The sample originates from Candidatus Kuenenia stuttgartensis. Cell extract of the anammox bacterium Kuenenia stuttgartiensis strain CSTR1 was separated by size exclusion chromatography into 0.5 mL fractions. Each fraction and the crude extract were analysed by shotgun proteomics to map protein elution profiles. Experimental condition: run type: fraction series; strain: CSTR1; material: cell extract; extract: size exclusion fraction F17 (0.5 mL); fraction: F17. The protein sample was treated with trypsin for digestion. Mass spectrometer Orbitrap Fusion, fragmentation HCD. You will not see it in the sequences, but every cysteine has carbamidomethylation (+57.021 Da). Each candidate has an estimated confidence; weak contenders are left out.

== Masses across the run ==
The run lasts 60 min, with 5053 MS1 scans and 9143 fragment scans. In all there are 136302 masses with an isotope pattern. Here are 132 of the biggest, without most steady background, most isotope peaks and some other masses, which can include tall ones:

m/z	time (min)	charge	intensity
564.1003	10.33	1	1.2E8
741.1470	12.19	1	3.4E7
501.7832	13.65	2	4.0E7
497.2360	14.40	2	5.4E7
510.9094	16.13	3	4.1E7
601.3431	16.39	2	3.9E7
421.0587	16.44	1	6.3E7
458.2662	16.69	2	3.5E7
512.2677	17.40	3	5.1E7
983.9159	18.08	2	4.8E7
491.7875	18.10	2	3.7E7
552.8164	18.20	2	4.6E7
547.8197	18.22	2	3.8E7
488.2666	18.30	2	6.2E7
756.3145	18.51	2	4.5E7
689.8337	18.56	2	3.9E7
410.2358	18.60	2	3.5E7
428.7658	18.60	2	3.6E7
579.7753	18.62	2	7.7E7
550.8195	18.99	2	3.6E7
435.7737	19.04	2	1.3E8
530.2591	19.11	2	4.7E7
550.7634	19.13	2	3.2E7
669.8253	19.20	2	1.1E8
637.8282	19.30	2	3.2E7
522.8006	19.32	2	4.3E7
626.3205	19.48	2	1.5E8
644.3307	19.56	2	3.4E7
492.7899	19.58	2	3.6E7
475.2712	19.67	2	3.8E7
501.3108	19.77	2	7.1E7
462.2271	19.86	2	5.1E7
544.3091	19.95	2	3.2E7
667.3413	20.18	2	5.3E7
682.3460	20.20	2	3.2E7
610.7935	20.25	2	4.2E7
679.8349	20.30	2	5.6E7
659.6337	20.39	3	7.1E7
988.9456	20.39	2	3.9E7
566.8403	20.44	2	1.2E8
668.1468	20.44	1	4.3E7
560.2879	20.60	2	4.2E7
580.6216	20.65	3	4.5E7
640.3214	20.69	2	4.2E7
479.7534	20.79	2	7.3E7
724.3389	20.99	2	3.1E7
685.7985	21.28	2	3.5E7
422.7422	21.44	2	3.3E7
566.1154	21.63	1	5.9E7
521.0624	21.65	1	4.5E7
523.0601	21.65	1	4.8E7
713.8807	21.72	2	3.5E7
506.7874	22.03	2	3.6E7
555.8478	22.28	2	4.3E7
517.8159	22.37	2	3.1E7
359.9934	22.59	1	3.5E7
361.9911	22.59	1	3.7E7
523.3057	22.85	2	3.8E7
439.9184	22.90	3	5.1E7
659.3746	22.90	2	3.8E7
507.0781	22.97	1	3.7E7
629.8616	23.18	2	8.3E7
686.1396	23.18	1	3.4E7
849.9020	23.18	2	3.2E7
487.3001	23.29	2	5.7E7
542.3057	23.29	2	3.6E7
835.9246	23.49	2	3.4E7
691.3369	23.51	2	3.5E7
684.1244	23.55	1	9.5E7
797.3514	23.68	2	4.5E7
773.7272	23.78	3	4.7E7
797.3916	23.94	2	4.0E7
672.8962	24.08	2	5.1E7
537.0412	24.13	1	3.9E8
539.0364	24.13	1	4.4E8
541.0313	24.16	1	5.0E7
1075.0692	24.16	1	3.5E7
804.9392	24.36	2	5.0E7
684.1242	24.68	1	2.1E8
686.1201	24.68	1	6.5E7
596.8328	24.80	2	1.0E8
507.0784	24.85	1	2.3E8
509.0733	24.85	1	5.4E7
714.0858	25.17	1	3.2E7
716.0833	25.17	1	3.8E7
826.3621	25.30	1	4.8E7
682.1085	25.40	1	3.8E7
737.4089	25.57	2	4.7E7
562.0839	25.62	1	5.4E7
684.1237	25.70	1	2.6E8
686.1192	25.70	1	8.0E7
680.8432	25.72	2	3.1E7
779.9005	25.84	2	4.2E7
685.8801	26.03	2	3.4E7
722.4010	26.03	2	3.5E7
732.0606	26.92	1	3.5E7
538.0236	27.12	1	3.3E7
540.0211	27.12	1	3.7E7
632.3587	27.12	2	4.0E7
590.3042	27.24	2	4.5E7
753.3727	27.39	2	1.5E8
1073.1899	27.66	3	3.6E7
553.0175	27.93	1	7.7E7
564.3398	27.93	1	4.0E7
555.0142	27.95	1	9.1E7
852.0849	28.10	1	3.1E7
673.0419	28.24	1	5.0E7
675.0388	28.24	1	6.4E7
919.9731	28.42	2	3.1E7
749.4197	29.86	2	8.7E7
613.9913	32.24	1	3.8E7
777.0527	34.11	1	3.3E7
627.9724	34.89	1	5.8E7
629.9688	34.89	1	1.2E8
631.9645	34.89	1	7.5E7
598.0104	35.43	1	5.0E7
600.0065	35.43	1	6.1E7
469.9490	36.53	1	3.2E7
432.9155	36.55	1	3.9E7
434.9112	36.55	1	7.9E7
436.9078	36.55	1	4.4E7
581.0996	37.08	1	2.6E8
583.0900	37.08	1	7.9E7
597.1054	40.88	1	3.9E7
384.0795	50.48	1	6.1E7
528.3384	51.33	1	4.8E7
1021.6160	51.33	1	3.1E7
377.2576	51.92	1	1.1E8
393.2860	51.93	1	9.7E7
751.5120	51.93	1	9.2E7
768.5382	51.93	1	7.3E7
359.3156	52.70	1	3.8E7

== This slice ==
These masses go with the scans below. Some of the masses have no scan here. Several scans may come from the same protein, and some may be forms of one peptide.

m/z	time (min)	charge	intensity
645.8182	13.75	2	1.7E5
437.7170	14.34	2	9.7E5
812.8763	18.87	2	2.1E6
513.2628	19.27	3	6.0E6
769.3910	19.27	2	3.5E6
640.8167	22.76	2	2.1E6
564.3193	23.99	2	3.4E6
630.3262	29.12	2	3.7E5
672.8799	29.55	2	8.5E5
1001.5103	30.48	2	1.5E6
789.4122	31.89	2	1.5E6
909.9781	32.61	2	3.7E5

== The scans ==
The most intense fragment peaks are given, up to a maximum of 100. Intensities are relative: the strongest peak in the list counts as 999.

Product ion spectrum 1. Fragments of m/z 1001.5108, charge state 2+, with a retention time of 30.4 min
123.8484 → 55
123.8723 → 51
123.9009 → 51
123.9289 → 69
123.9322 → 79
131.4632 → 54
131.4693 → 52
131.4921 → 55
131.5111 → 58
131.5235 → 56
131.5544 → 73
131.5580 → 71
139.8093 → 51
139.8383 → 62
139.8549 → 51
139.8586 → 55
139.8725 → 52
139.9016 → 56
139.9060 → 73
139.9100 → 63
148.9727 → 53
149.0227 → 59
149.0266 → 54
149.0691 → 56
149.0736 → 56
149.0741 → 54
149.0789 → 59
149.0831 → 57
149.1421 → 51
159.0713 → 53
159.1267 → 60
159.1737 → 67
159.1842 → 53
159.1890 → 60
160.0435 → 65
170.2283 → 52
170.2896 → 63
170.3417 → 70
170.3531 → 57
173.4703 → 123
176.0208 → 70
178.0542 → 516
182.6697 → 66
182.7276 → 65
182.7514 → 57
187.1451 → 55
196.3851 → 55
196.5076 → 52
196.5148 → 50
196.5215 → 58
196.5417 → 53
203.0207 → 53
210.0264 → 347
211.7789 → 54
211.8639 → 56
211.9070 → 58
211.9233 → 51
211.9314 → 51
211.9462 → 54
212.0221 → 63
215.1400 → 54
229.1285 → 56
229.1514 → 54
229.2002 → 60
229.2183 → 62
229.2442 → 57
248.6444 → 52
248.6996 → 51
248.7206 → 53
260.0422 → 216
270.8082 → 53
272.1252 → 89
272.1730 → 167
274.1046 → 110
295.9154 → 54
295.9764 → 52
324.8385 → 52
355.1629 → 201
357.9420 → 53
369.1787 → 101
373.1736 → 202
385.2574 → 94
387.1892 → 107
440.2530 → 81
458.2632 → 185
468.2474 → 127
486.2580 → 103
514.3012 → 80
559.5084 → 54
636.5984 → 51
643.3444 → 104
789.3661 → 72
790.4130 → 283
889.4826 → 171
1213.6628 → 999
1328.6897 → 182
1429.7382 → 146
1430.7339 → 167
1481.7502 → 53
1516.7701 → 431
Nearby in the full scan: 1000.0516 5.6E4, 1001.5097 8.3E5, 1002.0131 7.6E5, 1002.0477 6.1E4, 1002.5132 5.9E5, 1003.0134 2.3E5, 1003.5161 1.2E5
Proposed peptides:
- VGDTISTDPNLVFEEIPR (0.99)
Peak annotations: 272.1252 [b_3], 272.1730 [y_2], 274.1046 [internal GDT], 355.1629 [b_4-H2O], 373.1736 [b_4], 385.2574 [y_3], 387.1892 [internal GDTI], 458.2632 [a_5], 468.2474 [b_5-H2O], 486.2580 [b_5], 514.3012 [y_4], 643.3444 [y_5], 789.3661 [b_8], 790.4130 [y_6], 889.4826 [y_7], 1213.6628 [y_10], 1328.6897 [y_11], 1429.7382 [y_12], 1430.7339 [y_12 M+1], 1516.7701 [y_13]

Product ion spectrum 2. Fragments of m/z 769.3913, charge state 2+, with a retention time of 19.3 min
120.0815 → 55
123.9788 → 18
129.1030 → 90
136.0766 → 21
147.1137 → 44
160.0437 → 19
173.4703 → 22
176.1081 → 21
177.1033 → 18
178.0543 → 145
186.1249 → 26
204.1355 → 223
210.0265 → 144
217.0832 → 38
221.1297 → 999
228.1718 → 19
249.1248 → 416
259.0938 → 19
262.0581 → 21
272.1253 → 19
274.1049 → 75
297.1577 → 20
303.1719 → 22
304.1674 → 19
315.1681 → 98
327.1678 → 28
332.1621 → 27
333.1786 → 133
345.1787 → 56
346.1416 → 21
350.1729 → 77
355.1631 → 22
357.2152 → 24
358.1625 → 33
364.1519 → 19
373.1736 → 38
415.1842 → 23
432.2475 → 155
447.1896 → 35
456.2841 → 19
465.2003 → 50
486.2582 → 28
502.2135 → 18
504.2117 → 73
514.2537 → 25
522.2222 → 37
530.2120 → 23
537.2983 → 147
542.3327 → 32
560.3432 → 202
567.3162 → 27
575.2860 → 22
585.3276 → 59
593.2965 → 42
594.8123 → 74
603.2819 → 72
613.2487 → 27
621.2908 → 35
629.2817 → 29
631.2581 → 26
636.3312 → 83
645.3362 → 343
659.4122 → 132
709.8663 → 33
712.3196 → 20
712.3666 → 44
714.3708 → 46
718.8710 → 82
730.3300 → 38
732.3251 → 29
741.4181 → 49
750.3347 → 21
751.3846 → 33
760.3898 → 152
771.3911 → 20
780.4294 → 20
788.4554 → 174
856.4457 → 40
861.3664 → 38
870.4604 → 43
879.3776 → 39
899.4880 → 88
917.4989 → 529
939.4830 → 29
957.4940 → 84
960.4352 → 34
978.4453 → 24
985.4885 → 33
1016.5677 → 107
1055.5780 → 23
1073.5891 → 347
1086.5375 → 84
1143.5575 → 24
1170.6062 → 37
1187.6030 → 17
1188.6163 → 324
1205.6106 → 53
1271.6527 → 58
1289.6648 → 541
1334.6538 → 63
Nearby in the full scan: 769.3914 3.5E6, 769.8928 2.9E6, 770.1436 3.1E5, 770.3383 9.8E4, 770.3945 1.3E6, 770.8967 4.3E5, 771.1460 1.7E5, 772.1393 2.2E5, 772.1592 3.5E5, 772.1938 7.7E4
Proposed peptides:
- TFTDGVEEVKVEGK (0.99)
Peak annotations: 120.0815 [immonium F], 129.1030 [y_1-H2O], 147.1137 [y_1], 186.1249 [y_2-H2O], 204.1355 [y_2], 217.0832 [internal TD], 221.1297 [a_2], 228.1718 [internal VK], 249.1248 [b_2], 259.0938 [internal EE], 272.1253 [internal DGV], 274.1049 [internal TDG], 315.1681 [y_3-H2O], 332.1621 [b_3-H2O], 333.1786 [y_3], 346.1416 [internal FTD-H2O], 350.1729 [b_3], 357.2152 [internal EVK], 358.1625 [internal VEE], 364.1519 [internal FTD], 373.1736 [internal TDGV], 415.1842 [internal GVEE], 432.2475 [y_4], 447.1896 [b_4-H2O], 456.2841 [internal EVKV], 465.2003 [b_4], 486.2582 [internal EEVK], 504.2117 [b_5-H2O], 522.2222 [b_5], 537.2983 [y_10++], 542.3327 [y_5-H2O], 560.3432 [y_5], 593.2965 [a_6], 594.8123 [y_11++], 603.2819 [b_6-H2O], 621.2908 [b_6], 636.3312 [y_12-H2O++], 645.3362 [y_12++], 659.4122 [y_6], 709.8663 [y_13-H2O++], 718.8710 [y_13++], 732.3251 [b_7-H2O], 750.3347 [b_7], 760.3898 [precursor-H2O++], 788.4554 [y_7], 861.3664 [b_8-H2O], 879.3776 [b_8], 899.4880 [y_8-H2O], 917.4989 [y_8], 960.4352 [b_9-H2O], 978.4453 [b_9], 1016.5677 [y_9], 1055.5780 [y_10-H2O], 1073.5891 [y_10], 1170.6062 [y_11-H2O], 1187.6030 [b_11-H2O], 1188.6163 [y_11], 1205.6106 [b_11], 1271.6527 [y_12-H2O], 1289.6648 [y_12], 1334.6538 [b_12]

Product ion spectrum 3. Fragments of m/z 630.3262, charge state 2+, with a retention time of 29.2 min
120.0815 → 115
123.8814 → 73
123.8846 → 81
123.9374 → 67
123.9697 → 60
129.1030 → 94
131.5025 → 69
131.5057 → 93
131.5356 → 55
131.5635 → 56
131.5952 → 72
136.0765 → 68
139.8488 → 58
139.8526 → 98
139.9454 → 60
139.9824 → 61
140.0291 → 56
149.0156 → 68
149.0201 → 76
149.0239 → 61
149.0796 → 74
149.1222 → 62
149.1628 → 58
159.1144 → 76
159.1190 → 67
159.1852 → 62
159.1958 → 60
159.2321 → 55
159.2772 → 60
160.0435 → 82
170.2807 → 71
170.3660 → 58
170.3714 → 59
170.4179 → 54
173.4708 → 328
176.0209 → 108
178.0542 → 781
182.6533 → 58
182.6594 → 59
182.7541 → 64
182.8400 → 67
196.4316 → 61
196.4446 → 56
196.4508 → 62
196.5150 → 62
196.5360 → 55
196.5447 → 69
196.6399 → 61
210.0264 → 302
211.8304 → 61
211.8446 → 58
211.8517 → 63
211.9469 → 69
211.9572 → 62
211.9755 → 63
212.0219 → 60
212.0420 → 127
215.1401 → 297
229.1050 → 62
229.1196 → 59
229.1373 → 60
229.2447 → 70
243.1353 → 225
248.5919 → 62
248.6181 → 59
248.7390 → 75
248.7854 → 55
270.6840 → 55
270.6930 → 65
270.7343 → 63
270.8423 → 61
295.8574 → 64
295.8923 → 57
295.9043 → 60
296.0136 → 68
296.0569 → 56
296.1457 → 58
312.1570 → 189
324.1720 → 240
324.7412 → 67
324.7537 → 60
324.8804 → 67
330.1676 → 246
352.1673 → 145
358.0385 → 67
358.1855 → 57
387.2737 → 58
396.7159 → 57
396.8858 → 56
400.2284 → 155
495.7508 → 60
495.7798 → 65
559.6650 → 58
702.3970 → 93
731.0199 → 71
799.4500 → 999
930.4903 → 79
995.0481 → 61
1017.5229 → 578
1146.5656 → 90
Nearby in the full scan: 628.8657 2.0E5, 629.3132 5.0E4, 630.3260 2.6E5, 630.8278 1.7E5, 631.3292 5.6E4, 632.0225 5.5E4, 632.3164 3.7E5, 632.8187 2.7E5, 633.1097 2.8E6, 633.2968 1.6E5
Proposed peptides:
- LESMPWEVLR (0.99)
Peak annotations: 215.1401 [a_2], 243.1353 [b_2], 312.1570 [b_3-H2O], 330.1676 [b_3], 387.2737 [y_3], 400.2284 [y_6++], 702.3970 [y_5], 799.4500 [y_6], 930.4903 [y_7], 1017.5229 [y_8], 1146.5656 [y_9]

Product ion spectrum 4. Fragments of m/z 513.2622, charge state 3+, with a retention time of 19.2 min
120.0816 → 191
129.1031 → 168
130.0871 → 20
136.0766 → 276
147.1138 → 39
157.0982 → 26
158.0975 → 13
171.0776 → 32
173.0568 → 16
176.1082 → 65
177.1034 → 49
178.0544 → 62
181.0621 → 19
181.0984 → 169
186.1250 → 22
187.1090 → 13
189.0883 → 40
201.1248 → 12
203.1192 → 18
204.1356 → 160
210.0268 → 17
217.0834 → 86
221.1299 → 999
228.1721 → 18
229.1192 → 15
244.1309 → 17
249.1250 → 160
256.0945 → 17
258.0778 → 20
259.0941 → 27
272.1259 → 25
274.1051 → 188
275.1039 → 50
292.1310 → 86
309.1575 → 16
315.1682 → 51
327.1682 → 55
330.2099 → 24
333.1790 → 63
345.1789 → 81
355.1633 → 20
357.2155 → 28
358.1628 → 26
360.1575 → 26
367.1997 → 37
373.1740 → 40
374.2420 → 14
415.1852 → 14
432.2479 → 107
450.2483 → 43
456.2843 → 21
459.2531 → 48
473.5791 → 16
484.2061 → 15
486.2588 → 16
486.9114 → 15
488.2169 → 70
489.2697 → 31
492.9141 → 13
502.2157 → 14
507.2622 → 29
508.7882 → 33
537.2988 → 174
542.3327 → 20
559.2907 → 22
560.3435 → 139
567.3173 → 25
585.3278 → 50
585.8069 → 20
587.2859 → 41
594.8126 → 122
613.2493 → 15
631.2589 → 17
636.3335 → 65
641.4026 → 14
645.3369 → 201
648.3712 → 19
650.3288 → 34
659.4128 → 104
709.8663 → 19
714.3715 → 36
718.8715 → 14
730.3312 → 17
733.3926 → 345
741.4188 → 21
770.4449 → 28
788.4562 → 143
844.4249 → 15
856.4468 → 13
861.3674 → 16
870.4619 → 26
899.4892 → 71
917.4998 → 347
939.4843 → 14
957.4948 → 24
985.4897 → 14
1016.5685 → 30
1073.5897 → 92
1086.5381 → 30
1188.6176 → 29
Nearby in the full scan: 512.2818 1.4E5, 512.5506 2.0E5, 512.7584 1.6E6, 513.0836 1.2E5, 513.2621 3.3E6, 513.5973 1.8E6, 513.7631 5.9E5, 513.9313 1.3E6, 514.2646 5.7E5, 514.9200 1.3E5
Same neutral mass as scan 2, in a different charge state and at about the same time. Recurring here: that scan's y_8, y_9, y_10, y_10++, y_11, y_11++, y_12++ and y_13++.
Proposed peptides:
- TFTDGVEEVKVEGK (0.99)
Peak annotations: 120.0816 [immonium F], 129.1031 [y_1-H2O], 130.0871 [y_1-NH3], 147.1138 [y_1], 157.0982 [internal GV], 173.0568 [internal DG], 186.1250 [y_2-H2O], 187.1090 [y_2-NH3], 189.0883 [internal TD-CO], 201.1248 [internal VE-CO], 204.1356 [y_2], 217.0834 [internal TD], 221.1299 [a_2], 228.1721 [internal VK], 229.1192 [internal VE], 249.1250 [b_2], 256.0945 [internal TDG-H2O], 259.0941 [internal EE], 272.1259 [internal DGV], 274.1051 [internal TDG], 315.1682 [y_3-H2O], 330.2099 [y_6++], 333.1790 [y_3], 357.2155 [internal EVK], 358.1628 [internal VEE], 373.1740 [internal TDGV], 415.1852 [internal GVEE], 432.2479 [y_4], 450.2483 [y_8-H2O++], 456.2843 [internal EVKV], 459.2531 [y_8++], 486.2588 [internal EEVK], 507.2622 [precursor-H2O+++], 508.7882 [y_9++], 537.2988 [y_10++], 542.3327 [y_5-H2O], 560.3435 [y_5], 585.8069 [y_11-H2O++], 594.8126 [y_11++], 636.3335 [y_12-H2O++], 641.4026 [y_6-H2O], 645.3369 [y_12++], 659.4128 [y_6], 709.8663 [y_13-H2O++], 718.8715 [y_13++], 770.4449 [y_7-H2O], 788.4562 [y_7], 861.3674 [b_8-H2O], 899.4892 [y_8-H2O], 917.4998 [y_8], 1016.5685 [y_9], 1073.5897 [y_10], 1188.6176 [y_11]

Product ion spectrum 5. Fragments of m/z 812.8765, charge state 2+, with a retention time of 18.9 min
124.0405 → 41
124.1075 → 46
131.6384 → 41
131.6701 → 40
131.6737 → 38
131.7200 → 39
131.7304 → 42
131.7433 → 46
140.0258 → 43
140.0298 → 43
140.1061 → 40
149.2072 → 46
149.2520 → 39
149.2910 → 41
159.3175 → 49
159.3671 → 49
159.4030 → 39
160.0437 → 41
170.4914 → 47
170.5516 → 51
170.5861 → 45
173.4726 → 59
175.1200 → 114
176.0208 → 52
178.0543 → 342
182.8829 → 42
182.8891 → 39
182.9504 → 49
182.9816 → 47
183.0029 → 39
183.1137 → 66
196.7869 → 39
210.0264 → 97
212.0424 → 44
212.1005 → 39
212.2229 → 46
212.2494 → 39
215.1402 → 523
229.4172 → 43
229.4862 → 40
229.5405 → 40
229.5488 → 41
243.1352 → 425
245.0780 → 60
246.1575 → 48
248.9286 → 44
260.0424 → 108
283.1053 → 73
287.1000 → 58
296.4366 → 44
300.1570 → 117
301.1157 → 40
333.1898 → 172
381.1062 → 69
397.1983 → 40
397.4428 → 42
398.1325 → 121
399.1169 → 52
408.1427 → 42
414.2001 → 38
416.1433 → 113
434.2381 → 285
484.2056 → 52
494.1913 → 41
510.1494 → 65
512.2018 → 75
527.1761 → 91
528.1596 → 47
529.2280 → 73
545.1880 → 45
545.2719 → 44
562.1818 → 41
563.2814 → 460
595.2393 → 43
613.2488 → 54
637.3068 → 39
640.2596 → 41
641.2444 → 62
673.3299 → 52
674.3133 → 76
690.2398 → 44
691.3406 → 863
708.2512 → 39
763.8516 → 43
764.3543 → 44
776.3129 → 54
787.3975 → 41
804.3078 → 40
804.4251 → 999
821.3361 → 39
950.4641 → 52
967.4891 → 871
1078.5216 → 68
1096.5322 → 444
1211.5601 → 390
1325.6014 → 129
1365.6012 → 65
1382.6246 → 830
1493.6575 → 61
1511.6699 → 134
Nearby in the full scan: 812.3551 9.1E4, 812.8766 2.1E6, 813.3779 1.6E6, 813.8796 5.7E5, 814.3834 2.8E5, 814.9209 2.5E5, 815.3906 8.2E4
Proposed peptides:
- IEGNDEYLQETSAR (0.99)
Peak annotations: 175.1200 [y_1], 215.1402 [a_2], 243.1352 [b_2], 245.0780 [internal DE], 246.1575 [y_2], 283.1053 [internal EGN-H2O], 287.1000 [internal GND], 300.1570 [b_3], 301.1157 [internal EGN], 333.1898 [y_3], 408.1427 [internal DEY], 414.2001 [b_4], 416.1433 [internal EGND], 434.2381 [y_4], 512.2018 [b_5-NH3], 529.2280 [b_5], 545.2719 [y_5-H2O], 563.2814 [y_5], 640.2596 [b_6-H2O], 641.2444 [b_6-NH3], 673.3299 [y_6-H2O], 674.3133 [y_6-NH3], 691.3406 [y_6], 787.3975 [y_7-NH3], 804.3078 [b_7-NH3], 804.4251 [y_7], 821.3361 [b_7], 950.4641 [y_8-NH3], 967.4891 [y_8], 1078.5216 [y_9-H2O], 1096.5322 [y_9], 1211.5601 [y_10], 1325.6014 [y_11], 1365.6012 [y_12-NH3], 1382.6246 [y_12], 1493.6575 [y_13-H2O], 1511.6699 [y_13]

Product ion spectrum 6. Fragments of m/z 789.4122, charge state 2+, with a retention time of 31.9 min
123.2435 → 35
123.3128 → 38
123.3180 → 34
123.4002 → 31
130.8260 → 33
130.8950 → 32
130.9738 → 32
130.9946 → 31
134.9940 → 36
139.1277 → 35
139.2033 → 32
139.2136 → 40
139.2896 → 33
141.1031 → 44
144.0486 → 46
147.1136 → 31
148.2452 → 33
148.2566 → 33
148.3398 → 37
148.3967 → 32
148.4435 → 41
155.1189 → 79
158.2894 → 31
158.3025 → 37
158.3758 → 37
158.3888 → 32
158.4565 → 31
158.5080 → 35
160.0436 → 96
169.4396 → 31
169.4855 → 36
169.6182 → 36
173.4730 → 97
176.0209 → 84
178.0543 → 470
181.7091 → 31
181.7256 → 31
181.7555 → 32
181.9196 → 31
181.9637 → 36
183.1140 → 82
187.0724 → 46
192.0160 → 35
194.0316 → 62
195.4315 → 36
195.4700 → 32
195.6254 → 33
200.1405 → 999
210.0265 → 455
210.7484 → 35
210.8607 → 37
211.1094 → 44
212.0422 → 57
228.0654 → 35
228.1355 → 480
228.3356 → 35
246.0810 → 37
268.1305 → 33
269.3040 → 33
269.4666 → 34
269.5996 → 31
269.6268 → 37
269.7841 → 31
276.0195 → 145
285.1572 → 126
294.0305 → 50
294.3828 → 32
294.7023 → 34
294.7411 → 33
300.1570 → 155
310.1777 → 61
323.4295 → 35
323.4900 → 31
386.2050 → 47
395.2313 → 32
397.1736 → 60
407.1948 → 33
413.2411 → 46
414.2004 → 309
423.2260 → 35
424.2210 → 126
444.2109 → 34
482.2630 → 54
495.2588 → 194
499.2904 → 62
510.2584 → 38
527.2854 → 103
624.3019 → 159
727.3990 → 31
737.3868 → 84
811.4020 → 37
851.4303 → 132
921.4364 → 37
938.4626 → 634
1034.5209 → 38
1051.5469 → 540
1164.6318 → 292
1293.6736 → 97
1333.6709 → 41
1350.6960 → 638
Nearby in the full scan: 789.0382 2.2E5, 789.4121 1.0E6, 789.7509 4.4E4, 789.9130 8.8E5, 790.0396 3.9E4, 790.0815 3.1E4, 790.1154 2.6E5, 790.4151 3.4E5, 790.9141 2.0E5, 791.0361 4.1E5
Proposed peptides:
- NIGEIISNLEANYK (0.99)
Peak annotations: 147.1136 [y_1], 187.0724 [internal GE], 200.1405 [a_2], 211.1094 [b_2-NH3], 228.1355 [b_2], 268.1305 [b_3-NH3], 285.1572 [b_3], 300.1570 [internal IGE], 310.1777 [y_2], 386.2050 [a_4], 397.1736 [b_4-NH3], 407.1948 [y_3-NH3], 413.2411 [internal IGEI], 414.2004 [b_4], 424.2210 [y_3], 444.2109 [internal SNLE], 495.2588 [y_4], 499.2904 [a_5], 510.2584 [b_5-NH3], 527.2854 [b_5], 624.3019 [y_5], 727.3990 [b_7], 737.3868 [y_6], 851.4303 [y_7], 921.4364 [y_8-NH3], 938.4626 [y_8], 1034.5209 [y_9-NH3], 1051.5469 [y_9], 1164.6318 [y_10], 1293.6736 [y_11], 1333.6709 [y_12-NH3], 1350.6960 [y_12]

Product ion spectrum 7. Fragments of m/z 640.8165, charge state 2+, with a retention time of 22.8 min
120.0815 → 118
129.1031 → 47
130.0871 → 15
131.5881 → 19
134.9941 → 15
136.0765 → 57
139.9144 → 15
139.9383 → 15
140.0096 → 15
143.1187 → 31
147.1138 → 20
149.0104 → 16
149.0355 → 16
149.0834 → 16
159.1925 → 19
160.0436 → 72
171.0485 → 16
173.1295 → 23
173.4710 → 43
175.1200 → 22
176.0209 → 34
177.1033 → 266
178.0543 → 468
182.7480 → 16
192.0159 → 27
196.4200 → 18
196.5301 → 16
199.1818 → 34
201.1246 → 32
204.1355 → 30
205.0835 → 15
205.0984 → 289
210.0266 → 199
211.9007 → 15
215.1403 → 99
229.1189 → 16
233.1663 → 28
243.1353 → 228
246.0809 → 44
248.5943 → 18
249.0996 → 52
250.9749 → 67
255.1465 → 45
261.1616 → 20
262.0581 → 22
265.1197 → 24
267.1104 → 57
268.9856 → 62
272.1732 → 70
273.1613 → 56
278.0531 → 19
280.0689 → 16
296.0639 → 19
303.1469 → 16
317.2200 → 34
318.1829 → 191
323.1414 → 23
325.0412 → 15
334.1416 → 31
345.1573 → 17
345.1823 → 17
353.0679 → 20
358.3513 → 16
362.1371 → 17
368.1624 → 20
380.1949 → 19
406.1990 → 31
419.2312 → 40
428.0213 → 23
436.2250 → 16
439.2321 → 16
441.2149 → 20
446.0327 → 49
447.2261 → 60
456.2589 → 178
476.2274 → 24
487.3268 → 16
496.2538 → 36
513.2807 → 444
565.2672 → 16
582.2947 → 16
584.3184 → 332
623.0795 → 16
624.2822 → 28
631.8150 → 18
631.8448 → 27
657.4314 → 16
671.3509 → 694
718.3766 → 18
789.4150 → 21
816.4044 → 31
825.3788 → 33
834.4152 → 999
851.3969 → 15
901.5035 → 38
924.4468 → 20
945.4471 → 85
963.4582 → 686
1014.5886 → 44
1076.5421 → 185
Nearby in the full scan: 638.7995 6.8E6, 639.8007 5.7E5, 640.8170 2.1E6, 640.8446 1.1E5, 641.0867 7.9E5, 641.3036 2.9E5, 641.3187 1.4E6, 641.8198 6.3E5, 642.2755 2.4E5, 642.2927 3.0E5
Proposed peptides:
- GFLEYSAGPSPR (0.99)
Peak annotations: 120.0815 [immonium F], 136.0765 [immonium Y], 175.1200 [y_1], 177.1033 [a_2], 205.0984 [b_2], 215.1403 [internal LE-CO], 233.1663 [internal FL-CO], 243.1353 [internal LE], 255.1465 [y_2-NH3], 261.1616 [internal FL], 272.1732 [y_2], 318.1829 [b_3], 406.1990 [internal LEY], 419.2312 [a_4], 439.2321 [y_4-NH3], 447.2261 [b_4], 456.2589 [y_4], 496.2538 [y_5-NH3], 513.2807 [y_5], 584.3184 [y_6], 631.8150 [precursor-H2O++], 671.3509 [y_7], 816.4044 [y_8-H2O], 825.3788 [b_8], 834.4152 [y_8], 945.4471 [y_9-H2O], 963.4582 [y_9], 1076.5421 [y_10]

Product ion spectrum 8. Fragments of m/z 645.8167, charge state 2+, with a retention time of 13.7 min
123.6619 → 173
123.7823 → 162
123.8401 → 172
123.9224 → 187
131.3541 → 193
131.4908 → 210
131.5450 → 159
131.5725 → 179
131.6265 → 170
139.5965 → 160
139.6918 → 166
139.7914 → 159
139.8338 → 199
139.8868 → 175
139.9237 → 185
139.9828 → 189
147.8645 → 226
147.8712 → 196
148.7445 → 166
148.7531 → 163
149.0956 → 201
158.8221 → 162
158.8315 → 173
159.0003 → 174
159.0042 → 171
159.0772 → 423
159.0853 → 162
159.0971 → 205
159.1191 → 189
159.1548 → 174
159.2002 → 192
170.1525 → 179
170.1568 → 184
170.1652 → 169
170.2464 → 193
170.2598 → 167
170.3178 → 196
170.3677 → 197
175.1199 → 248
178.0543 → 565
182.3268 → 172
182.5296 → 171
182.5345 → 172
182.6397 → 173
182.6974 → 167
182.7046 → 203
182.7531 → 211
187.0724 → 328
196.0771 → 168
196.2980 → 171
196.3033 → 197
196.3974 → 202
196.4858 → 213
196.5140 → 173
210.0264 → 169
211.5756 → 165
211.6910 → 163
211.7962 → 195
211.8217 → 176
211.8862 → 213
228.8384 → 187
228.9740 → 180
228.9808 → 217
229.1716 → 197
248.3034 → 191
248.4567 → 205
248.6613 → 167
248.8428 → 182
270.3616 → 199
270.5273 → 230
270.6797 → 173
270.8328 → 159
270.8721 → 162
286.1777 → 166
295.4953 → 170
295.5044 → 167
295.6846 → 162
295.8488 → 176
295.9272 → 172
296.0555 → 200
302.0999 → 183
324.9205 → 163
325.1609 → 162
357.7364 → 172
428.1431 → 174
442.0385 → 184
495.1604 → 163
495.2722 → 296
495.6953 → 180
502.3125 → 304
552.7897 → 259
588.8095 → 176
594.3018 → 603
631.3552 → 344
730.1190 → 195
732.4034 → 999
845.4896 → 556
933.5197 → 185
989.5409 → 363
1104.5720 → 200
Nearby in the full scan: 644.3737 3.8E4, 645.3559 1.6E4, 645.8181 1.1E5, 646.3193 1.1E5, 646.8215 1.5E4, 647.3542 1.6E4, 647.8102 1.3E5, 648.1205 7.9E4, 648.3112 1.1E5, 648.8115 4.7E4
Proposed peptides: unassigned

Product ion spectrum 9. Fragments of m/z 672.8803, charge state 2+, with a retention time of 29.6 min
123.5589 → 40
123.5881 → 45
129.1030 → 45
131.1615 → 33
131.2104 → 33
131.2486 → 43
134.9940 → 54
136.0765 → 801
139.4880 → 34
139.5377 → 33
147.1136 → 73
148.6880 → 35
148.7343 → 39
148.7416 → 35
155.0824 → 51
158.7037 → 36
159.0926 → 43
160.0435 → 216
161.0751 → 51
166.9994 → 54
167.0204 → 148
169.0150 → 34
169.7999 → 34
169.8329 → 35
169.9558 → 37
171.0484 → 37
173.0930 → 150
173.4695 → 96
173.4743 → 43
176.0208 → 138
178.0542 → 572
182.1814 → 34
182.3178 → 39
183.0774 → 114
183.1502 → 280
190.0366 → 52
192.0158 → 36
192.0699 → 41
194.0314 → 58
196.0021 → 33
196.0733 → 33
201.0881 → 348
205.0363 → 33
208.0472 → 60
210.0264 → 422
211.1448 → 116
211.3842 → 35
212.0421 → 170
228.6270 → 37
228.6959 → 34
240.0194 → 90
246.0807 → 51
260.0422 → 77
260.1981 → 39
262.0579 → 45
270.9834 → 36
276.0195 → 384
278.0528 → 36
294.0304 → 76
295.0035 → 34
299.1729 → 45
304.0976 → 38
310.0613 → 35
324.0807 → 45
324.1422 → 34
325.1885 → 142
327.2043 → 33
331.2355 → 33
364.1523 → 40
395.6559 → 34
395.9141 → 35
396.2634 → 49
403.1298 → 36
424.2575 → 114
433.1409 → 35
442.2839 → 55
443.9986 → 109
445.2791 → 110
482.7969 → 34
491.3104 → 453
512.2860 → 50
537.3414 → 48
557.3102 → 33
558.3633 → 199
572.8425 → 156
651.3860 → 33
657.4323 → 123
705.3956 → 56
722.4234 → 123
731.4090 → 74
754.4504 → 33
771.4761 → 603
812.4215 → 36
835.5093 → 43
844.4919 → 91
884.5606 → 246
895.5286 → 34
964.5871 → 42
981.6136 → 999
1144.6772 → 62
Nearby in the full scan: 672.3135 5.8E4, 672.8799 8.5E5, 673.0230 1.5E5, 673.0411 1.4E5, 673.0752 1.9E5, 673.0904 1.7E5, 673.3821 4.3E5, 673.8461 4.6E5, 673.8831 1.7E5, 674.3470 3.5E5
Proposed peptides:
- EAYPINVLNALK (0.99)
Peak annotations: 129.1030 [y_1-H2O], 136.0765 [immonium Y], 147.1136 [y_1], 173.0930 [a_2], 183.0774 [b_2-H2O], 183.1502 [internal PI-CO], 201.0881 [b_2], 211.1448 [internal PI], 260.1981 [y_2], 299.1729 [internal LNA], 325.1885 [internal PIN], 327.2043 [internal INV], 331.2355 [y_3], 364.1523 [b_3], 424.2575 [internal PINV], 445.2791 [y_4], 482.7969 [y_9-NH3++], 491.3104 [y_9++], 537.3414 [internal PINVL], 558.3633 [y_5], 572.8425 [y_10++], 651.3860 [internal PINVLN], 657.4323 [y_6], 754.4504 [y_7-NH3], 771.4761 [y_7], 884.5606 [y_8], 964.5871 [y_9-NH3], 981.6136 [y_9], 1144.6772 [y_10]

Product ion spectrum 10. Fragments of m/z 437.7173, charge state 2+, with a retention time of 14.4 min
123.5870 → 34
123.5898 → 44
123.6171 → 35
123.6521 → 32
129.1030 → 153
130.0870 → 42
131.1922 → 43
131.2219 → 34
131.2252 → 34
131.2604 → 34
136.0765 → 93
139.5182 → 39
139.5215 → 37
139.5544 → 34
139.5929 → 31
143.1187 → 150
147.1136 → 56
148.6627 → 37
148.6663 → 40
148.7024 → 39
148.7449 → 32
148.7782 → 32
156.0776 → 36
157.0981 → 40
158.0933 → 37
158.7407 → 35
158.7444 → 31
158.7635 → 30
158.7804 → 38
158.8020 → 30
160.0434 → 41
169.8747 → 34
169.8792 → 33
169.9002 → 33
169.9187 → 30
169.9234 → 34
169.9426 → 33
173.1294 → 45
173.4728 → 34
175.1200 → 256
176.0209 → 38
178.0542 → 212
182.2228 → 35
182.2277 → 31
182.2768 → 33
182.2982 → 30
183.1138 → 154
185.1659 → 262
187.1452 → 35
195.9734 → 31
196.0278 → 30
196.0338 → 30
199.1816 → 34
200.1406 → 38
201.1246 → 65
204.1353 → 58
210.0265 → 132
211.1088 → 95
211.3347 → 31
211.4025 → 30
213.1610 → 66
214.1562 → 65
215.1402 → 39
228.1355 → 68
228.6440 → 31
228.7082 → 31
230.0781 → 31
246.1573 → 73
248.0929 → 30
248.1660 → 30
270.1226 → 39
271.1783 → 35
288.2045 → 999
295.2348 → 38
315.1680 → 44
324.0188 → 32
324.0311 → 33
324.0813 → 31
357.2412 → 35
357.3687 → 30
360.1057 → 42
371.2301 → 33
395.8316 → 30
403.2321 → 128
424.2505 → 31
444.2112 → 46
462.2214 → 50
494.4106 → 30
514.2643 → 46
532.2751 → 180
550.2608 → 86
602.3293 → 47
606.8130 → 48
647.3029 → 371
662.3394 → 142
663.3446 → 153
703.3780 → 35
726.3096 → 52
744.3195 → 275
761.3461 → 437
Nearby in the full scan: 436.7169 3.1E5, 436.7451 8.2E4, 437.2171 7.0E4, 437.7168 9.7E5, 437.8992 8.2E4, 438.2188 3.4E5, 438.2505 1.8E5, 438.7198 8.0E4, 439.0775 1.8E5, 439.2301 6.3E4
Proposed peptides:
- LNDEDIR (0.99)
Peak annotations: 158.0933 [y_1-NH3], 175.1200 [y_1], 200.1406 [a_2], 211.1088 [b_2-NH3], 228.1355 [b_2], 230.0781 [internal ND], 271.1783 [y_2-NH3], 288.2045 [y_2], 315.1680 [a_3], 360.1057 [internal DED], 403.2321 [y_3], 514.2643 [y_4-H2O], 532.2751 [y_4], 647.3029 [y_5], 744.3195 [y_6-NH3], 761.3461 [y_6]

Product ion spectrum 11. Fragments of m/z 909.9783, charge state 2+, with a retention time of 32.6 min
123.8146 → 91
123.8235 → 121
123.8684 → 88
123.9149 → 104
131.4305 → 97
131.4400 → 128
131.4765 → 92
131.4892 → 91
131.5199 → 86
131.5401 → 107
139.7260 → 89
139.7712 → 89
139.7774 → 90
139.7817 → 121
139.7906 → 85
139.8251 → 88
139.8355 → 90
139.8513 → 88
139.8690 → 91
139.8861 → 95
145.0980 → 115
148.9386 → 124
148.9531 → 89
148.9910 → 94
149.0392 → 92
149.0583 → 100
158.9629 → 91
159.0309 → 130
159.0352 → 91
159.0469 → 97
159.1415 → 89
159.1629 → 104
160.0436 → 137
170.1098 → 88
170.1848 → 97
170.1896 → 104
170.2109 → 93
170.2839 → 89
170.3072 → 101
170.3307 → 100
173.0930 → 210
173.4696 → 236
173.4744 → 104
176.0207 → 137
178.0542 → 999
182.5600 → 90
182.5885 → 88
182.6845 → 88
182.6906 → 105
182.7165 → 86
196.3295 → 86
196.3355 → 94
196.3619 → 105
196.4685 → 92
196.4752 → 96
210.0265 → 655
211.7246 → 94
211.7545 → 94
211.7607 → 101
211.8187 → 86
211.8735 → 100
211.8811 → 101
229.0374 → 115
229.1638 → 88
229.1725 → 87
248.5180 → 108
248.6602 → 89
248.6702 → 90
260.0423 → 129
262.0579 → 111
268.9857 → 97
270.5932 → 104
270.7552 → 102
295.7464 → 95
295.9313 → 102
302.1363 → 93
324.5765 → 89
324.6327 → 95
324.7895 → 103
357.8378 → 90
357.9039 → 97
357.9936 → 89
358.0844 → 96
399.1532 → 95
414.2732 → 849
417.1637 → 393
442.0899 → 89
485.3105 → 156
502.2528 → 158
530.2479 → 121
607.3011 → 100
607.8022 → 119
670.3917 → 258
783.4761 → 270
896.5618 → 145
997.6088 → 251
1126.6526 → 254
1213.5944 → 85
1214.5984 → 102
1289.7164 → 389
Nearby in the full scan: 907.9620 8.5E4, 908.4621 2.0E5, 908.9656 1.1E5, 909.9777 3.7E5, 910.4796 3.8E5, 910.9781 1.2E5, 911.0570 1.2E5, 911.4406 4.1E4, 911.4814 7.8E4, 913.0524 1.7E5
Proposed peptides:
- TAEDIYETLINAAPGIK (0.99)
Peak annotations: 145.0980 [a_2], 173.0930 [b_2], 302.1363 [b_3], 399.1532 [b_4-H2O], 414.2732 [y_4], 417.1637 [b_4], 485.3105 [y_5], 502.2528 [a_5], 530.2479 [b_5], 670.3917 [y_7], 783.4761 [y_8], 896.5618 [y_9], 997.6088 [y_10], 1126.6526 [y_11], 1289.7164 [y_12]

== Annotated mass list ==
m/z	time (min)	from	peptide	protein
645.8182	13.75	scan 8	unassigned	-
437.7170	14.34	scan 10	LNDEDIR	moaD
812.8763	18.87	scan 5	IEGNDEYLQETSAR	Adenosine specific kinase (Q1PXU4)
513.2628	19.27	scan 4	TFTDGVEEVKVEGK	moaD
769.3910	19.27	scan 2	TFTDGVEEVKVEGK	moaD
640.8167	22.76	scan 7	GFLEYSAGPSPR	pfrC
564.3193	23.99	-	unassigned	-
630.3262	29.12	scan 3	LESMPWEVLR	pfrC
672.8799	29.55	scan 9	EAYPINVLNALK	Adenosine specific kinase (Q1PXU4)
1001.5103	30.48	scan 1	VGDTISTDPNLVFEEIPR	pfrC
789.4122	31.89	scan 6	NIGEIISNLEANYK	moaD
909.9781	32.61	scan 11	TAEDIYETLINAAPGIK	Adenosine specific kinase (Q1PXU4)

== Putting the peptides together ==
- Scans 1, 3 and 7: 3 peptides of Peptide chain release factor 3 (pfrC, Q1Q7N1, Kuenenia stuttgartiensis). These scans cover residues 286-297, 390-407 and 480-489 of its 548 residues.
- Scans 2, 4, 6 and 10: 3 peptides of Putative molybdopterin synthase subunit 1 (moaD, Q1PUP8, Kuenenia stuttgartiensis). These scans cover residues 13-40 and 61-67 of its 94 residues.
- Scans 5, 9 and 11: 3 peptides of Adenosine specific kinase (KsCSTR_03790, Q1PXU4, Kuenenia stuttgartiensis). These scans cover residues 27-43, 59-72 and 89-100 of its 162 residues.